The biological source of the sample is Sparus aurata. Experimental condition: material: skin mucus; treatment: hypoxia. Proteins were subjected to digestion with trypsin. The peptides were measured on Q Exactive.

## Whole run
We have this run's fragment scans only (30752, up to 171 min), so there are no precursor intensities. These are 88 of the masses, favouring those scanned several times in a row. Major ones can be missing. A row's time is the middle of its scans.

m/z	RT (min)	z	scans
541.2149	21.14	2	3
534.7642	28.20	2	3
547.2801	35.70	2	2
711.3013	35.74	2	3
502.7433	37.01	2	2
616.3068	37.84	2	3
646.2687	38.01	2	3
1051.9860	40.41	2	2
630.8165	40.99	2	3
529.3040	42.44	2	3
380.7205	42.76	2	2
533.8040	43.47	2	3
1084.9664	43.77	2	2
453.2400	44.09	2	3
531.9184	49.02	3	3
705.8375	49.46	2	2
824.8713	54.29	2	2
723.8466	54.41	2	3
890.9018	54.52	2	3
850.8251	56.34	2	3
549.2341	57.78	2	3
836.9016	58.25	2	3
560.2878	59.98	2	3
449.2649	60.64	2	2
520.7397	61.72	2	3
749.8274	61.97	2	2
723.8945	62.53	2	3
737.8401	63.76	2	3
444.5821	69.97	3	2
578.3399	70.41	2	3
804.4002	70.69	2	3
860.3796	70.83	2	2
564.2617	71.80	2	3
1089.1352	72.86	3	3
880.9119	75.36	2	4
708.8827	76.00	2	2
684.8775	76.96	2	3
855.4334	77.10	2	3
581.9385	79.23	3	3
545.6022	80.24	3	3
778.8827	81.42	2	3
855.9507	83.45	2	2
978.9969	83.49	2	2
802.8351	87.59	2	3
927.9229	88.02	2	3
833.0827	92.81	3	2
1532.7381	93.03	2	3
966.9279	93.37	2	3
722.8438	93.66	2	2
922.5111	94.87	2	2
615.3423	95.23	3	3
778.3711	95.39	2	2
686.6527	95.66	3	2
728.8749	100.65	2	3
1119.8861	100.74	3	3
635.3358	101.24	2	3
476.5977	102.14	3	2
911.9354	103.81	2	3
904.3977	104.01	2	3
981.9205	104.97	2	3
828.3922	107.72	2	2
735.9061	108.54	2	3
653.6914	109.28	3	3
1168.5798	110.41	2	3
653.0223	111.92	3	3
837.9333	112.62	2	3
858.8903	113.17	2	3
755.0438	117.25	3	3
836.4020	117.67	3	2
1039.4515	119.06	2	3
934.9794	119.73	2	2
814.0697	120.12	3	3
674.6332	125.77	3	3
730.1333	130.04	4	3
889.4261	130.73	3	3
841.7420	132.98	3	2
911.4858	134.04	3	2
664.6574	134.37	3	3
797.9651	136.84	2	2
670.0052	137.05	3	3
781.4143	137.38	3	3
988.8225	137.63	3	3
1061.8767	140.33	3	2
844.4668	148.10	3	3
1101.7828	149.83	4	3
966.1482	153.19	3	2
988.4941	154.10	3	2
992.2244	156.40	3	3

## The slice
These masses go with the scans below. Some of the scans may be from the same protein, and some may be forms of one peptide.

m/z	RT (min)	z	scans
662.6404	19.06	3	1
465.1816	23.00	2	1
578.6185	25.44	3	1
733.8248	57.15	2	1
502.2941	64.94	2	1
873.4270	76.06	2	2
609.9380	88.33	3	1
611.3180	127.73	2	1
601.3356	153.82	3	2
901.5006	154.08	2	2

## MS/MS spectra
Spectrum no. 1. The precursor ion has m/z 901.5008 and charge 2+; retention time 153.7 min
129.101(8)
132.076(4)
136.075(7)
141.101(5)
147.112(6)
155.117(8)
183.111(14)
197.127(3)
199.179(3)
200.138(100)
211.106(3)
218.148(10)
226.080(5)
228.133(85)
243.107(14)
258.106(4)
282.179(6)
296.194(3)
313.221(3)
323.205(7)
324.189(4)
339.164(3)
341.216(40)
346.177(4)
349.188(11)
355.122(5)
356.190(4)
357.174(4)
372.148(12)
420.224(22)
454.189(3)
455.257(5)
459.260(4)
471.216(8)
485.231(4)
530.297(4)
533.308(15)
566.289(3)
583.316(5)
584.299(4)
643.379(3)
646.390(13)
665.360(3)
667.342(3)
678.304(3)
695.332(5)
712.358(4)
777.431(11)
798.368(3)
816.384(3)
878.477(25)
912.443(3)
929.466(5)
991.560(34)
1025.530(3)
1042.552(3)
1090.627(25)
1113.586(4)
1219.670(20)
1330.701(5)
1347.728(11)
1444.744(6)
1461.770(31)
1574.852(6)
Top hit: NLINQEVLTMLLAMAK
Assignment confidence: 0.99
Could also be: none
Annotation:
y_1-H2O: 129.101
y_1: 147.112
a_2: 200.138
b_2-NH3: 211.106
y_2: 218.148
b_2: 228.133
int(NQ): 243.107
int(QE): 258.106
a_3: 313.221
b_3-H2O: 323.205
b_3-NH3: 324.189
int(QEV-H2O): 339.164
b_3: 341.216
int(LTM): 346.177
y_3: 349.188
int(INQ): 356.190
int(QEV): 357.174
int(NQE): 372.148
y_4: 420.224
b_4: 455.257
int(LTML): 459.260
int(NQEV): 471.216
int(INQE): 485.231
y_5: 533.308
b_5-NH3: 566.289
b_5: 583.316
y_6: 646.390
y_12-H2O++: 665.360
b_6-NH3: 695.332
b_6: 712.358
y_7: 777.431
y_8: 878.477
y_9: 991.560
y_10: 1090.627
y_11: 1219.670
y_12-NH3: 1330.701
y_12: 1347.728
y_13-NH3: 1444.744
y_13: 1461.770
y_14: 1574.852

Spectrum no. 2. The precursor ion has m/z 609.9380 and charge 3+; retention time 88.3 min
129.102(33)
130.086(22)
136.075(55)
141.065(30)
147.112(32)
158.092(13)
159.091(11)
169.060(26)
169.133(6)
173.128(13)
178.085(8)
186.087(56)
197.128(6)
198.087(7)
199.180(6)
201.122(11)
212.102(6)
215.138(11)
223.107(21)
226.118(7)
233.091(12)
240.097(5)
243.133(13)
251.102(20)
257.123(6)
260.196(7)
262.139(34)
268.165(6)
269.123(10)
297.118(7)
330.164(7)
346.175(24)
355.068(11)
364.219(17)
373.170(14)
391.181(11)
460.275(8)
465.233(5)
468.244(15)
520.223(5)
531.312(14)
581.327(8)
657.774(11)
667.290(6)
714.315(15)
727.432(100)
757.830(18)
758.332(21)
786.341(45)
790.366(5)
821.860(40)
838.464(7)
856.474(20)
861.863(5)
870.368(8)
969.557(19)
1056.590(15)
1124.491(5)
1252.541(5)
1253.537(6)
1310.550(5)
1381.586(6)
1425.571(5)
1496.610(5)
Top hit: ANAGSLNMRDMFEEDK
Assignment confidence: 0.99
Could also be: none
Annotation:
y_1-H2O: 129.102
y_1-NH3: 130.086
y_1: 147.112
a_2: 158.092
b_2-NH3: 169.060
b_2: 186.087
b_3-NH3: 240.097
b_3: 257.123
y_2: 262.139
b_4-NH3: 297.118
y_3-H2O: 373.170
y_3: 391.181
y_4: 520.223
y_10++: 657.774
y_5: 667.290
y_11++: 714.315
y_12++: 757.830
y_12++ M+1: 758.332
y_13++: 786.341
y_14++: 821.860
y_15-NH3++: 870.368
Probable co-eluting peptide: YSLEPVAAELK/2 at m/z 610.33, with b_2 251.102, y_2 260.196, y_4 460.275, y_5 531.312, y_7 727.432, y_8 856.474, y_9 969.557, y_10 1056.590

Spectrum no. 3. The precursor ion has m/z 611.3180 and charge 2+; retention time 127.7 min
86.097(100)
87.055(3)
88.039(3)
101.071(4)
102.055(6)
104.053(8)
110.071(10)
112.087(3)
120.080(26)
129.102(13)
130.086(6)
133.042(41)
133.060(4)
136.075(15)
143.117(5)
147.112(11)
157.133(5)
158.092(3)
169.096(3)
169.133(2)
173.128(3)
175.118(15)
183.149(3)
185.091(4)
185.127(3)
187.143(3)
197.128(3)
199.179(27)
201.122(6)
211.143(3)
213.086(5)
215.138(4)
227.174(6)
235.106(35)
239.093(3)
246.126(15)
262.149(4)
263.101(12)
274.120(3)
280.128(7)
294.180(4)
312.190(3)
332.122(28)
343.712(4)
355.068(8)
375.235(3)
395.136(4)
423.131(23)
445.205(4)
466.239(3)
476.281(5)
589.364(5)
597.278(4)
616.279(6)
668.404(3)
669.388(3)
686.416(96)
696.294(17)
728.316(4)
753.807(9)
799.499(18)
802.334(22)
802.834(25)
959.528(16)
Top hit: DFC[+57.0215]LPLTISR
Assignment confidence: 0.99
Could also be: none
Annotation:
imm(L/I): 86.097
a_1: 88.039
imm(R-NH3): 112.087
imm(F): 120.080
imm(C(cam)): 133.042
y_1-NH3: 158.092
int(IS-CO): 173.128
y_1: 175.118
int(LP-CO): 183.149
int(LT-CO): 187.143
int(LT-H2O): 197.128
int(IS): 201.122
int(LP): 211.143
int(LT): 215.138
a_2: 235.106
int(C[+57.0215]L-CO): 246.126
y_2: 262.149
b_2: 263.101
int(C[+57.0215]L): 274.120
int(PLT-H2O): 294.180
int(PLT): 312.190
y_6++: 343.712
y_3: 375.235
a_3: 395.136
b_3: 423.131
y_4: 476.281
y_5: 589.364
y_6-H2O: 668.404
y_6-NH3: 669.388
y_6: 686.416
y_7: 799.499
y_8: 959.528

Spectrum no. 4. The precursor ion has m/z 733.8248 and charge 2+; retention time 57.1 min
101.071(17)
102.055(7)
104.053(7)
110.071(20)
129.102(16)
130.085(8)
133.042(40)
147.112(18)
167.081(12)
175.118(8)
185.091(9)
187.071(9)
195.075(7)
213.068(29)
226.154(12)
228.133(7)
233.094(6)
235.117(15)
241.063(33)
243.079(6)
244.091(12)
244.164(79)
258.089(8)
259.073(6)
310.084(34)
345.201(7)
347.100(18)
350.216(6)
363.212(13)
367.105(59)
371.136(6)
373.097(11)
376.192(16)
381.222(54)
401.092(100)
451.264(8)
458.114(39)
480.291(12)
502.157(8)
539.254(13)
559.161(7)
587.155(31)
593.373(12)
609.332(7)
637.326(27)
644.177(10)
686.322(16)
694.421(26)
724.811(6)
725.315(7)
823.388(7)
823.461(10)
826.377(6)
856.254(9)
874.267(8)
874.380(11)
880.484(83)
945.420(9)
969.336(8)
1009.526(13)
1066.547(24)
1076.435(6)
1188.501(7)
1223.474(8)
Top hit: unassigned

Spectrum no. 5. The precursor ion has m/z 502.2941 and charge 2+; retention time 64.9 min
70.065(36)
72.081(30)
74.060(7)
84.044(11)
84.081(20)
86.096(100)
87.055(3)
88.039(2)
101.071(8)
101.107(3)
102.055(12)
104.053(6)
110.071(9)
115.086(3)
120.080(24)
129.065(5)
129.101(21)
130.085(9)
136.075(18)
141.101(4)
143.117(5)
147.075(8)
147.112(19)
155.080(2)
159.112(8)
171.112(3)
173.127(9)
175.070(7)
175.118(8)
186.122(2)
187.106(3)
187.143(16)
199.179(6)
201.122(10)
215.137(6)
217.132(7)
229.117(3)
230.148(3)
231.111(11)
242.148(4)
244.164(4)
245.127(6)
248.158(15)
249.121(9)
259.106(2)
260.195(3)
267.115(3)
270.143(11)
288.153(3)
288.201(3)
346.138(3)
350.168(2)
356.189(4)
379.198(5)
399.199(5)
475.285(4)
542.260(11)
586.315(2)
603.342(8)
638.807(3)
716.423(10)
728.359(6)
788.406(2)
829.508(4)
Top hit: SSLLQNITK
Assignment confidence: 0.99
Could also be: none
Annotation:
imm(T): 74.060
imm(Q-NH3): 84.044
imm(K-NH3): 84.081
imm(L/I): 86.096
imm(N): 87.055
imm(Q): 101.071
imm(K): 101.107
y_1-H2O: 129.101
y_1-NH3: 130.085
a_2: 147.075
y_1: 147.112
b_2: 175.070
y_2-H2O: 230.148
y_2: 248.158
b_3-H2O: 270.143
b_3: 288.153
int(LQN): 356.189
y_4: 475.285
y_5-NH3: 586.315
y_5: 603.342
y_6: 716.423
y_7: 829.508

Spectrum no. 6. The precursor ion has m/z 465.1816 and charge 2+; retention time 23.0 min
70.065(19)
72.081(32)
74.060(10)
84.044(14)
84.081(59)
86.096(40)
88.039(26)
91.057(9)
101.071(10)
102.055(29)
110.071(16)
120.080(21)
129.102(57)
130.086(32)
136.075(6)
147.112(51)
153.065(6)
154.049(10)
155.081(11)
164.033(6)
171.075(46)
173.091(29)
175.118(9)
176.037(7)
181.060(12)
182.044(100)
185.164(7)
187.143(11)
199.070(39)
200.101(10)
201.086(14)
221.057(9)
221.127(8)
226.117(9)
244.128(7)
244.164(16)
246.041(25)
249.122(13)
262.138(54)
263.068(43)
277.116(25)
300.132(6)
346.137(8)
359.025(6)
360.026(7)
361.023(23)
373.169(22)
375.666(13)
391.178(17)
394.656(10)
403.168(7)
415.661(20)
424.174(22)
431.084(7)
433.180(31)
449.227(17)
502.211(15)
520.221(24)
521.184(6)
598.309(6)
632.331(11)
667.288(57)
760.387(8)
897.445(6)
Compared with scan 2, the neutral mass is about 898.44 Da lighter. The peaks in common include scan 2's y_1, y_2, y_3, y_4 and y_5.
Top hit: DM[+15.9949]FEEDK
Assignment confidence: 0.99
Could also be: none
Annotation:
imm(E-H2O): 84.044
imm(K-NH3): 84.081
a_1: 88.039
imm(E): 102.055
imm(F): 120.080
y_1-H2O: 129.102
y_1-NH3: 130.086
y_1: 147.112
b_2-CH4SO: 199.070
y_2-H2O: 244.128
y_2: 262.138
b_2: 263.068
b_3-CH4SO: 346.137
y_3-H2O: 373.169
y_3: 391.178
precursor-CH4SO++: 433.180
y_4-H2O: 502.211
y_4: 520.221
int(FEED): 521.184
y_5: 667.288

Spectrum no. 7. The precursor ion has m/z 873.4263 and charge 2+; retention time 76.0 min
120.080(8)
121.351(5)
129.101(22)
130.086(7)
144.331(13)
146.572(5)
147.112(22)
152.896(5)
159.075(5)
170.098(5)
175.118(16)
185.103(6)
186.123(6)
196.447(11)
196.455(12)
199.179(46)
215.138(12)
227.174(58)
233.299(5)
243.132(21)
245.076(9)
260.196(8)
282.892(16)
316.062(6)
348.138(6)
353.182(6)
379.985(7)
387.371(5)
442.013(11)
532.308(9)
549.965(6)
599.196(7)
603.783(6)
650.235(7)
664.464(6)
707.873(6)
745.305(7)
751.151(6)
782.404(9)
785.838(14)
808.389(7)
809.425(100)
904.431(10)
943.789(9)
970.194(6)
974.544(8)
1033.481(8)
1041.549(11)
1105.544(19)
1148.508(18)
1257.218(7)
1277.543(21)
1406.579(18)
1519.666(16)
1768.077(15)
Top hit: LLLEEDENEESNAIK
Assignment confidence: 0.99
Could also be: none
Annotation:
y_1-H2O: 129.101
y_1-NH3: 130.086
y_1: 147.112
a_2: 199.179
b_2: 227.174
y_2: 260.196
y_5: 532.308
y_8: 904.431
y_9: 1033.481
y_10: 1148.508
y_11: 1277.543
y_12: 1406.579
y_13: 1519.666

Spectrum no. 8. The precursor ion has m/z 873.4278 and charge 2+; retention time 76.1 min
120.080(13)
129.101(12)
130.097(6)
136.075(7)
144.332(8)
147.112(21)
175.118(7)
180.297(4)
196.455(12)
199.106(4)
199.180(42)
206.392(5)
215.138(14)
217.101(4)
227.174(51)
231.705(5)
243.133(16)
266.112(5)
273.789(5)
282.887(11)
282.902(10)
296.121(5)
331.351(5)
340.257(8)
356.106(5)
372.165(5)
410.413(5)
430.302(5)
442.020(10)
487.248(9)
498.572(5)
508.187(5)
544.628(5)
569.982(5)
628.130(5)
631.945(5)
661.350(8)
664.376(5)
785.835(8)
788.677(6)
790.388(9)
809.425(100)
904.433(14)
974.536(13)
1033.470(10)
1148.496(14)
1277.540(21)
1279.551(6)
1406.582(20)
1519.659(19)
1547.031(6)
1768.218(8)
Same precursor as scan 7 and at about the same time. Shared peaks include that scan's b_2, y_1, y_8, y_9, y_10, y_11, y_12 and y_13.
Top hit: LLLEEDENEESNAIK
Assignment confidence: 0.99
Could also be: none
Annotation:
y_1-H2O: 129.101
y_1: 147.112
a_2: 199.180
b_2: 227.174
b_3: 340.257
y_6: 661.350
y_7: 790.388
y_8: 904.433
y_9: 1033.470
y_10: 1148.496
y_11: 1277.540
y_12: 1406.582
y_13: 1519.659

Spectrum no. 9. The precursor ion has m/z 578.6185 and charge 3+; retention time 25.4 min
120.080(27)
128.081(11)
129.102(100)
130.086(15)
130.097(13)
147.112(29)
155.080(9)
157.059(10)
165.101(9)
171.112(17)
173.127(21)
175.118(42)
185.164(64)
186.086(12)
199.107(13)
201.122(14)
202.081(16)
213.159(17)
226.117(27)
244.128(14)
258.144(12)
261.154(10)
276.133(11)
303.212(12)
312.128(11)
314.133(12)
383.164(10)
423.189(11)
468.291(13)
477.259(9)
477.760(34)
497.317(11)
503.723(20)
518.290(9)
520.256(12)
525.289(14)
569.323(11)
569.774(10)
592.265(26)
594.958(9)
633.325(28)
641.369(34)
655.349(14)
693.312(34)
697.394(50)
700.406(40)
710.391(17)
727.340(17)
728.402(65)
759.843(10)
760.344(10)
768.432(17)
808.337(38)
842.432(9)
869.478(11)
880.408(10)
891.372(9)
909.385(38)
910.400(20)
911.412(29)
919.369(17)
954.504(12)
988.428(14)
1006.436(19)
Top hit: RLVGASGSPTDTSENSR
Assignment confidence: 0.99
Could also be: none
Annotation:
y_1: 175.118
int(PTD): 314.133
b_5: 497.317
y_9++: 503.723
y_5: 592.265
b_7: 641.369
y_6: 693.312
a_8: 700.406
b_8-H2O: 710.391
b_8: 728.402
y_7: 808.337
y_8-H2O: 891.372
y_8: 909.385
y_9-H2O: 988.428
y_9: 1006.436

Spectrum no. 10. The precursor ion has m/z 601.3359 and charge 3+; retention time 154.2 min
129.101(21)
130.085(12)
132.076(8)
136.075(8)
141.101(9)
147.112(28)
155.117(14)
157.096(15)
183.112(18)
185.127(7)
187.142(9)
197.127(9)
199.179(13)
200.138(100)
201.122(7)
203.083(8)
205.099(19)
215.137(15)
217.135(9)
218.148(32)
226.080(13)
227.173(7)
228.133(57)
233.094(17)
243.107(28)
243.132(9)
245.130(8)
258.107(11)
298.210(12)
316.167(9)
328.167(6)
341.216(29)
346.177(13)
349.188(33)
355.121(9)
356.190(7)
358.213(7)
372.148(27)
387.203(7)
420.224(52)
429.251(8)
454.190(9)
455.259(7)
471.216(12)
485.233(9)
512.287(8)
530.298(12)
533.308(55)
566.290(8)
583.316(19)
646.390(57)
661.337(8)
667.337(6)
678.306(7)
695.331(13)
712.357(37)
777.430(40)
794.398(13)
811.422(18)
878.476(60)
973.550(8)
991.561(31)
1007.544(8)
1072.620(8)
The same neutral mass as scan 1, in a different charge state. Shared peaks include scan 1's y_2, y_3, y_4, y_5, y_6, y_7, y_8 and y_9.
Top hit: NLINQEVLTMLLAMAK
Assignment confidence: 0.99
Could also be: none
Annotation:
y_1-H2O: 129.101
y_1-NH3: 130.085
y_1: 147.112
int(LA): 185.127
int(LT-CO): 187.142
int(LT-H2O): 197.127
int(LI-CO): 199.179
a_2: 200.138
y_2-NH3: 201.122
int(AM): 203.083
int(TM-CO): 205.099
int(LT): 215.137
int(ML-CO): 217.135
y_2: 218.148
int(LI): 227.173
b_2: 228.133
int(TM): 233.094
int(NQ): 243.107
int(ML): 245.130
int(QE): 258.107
int(LLA): 298.210
int(LAM): 316.167
int(LTM-H2O): 328.167
b_3: 341.216
int(LTM): 346.177
y_3: 349.188
int(INQ): 356.190
int(MLL): 358.213
int(NQE): 372.148
int(LAMA): 387.203
y_4: 420.224
int(MLLA): 429.251
b_4: 455.259
int(NQEV): 471.216
int(INQE): 485.233
y_5: 533.308
b_5-NH3: 566.290
b_5: 583.316
y_6: 646.390
b_6-NH3: 695.331
b_6: 712.357
y_7: 777.430
b_7-NH3: 794.398
b_7: 811.422
y_8: 878.476
y_9-H2O: 973.550
y_9: 991.561
b_9-H2O: 1007.544
y_10-H2O: 1072.620

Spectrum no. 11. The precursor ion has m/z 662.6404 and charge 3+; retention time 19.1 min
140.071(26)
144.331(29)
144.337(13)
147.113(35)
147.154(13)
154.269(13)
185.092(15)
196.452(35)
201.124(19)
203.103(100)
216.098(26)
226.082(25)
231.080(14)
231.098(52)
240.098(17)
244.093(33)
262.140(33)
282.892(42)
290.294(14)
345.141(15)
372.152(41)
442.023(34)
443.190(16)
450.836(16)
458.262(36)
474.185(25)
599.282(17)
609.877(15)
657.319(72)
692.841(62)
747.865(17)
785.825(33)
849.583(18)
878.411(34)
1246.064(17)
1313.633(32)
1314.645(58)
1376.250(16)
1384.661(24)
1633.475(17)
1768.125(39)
Top hit: TENEQAPENSGKNEPVDK
Assignment confidence: 0.90
Could also be: none
Annotation:
y_1: 147.113
a_2: 203.103
int(EN-CO): 216.098
int(EN-H2O): 226.082
b_2: 231.098
int(EN): 244.093
y_2: 262.140
b_3: 345.141
int(NEQ): 372.152
int(NEQA): 443.190
y_4: 458.262
b_4: 474.185
y_12++: 657.319
y_13++: 692.841
y_14-H2O++: 747.865
y_16++: 878.411
y_12: 1313.633
y_13: 1384.661

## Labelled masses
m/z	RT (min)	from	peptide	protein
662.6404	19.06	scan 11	TENEQAPENSGKNEPVDK	PDLIM5
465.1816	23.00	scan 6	DM[+15.9949]FEEDK	GPI
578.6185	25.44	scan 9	RLVGASGSPTDTSENSR	GSDME
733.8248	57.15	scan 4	unknown	-
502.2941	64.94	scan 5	SSLLQNITK	GSDME
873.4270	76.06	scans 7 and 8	LLLEEDENEESNAIK	DNAJC13
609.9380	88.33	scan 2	ANAGSLNMRDMFEEDK	GPI
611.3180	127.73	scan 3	DFC[+57.0215]LPLTISR	PDLIM5
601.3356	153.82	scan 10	NLINQEVLTMLLAMAK	a variant or close relative of GPI
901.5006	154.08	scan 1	NLINQEVLTMLLAMAK	a variant or close relative of GPI

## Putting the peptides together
- Scans 1, 2, 6 and 10: 3 peptides of Glucose-6-phosphate isomerase (GPI, A0A671TGH4) or of its close relatives.
- Scans 3 and 11: 2 peptides of PDZ and LIM domain 5b (PDLIM5, A0A671XU18). These scans cover residues 24-33 and 316-333 of its 628 residues.
- Scans 5 and 9: 2 peptides of Gasdermin Eb (GSDME, A0A671UVK0). These scans cover residues 253-269 and 293-301 of its 476 residues.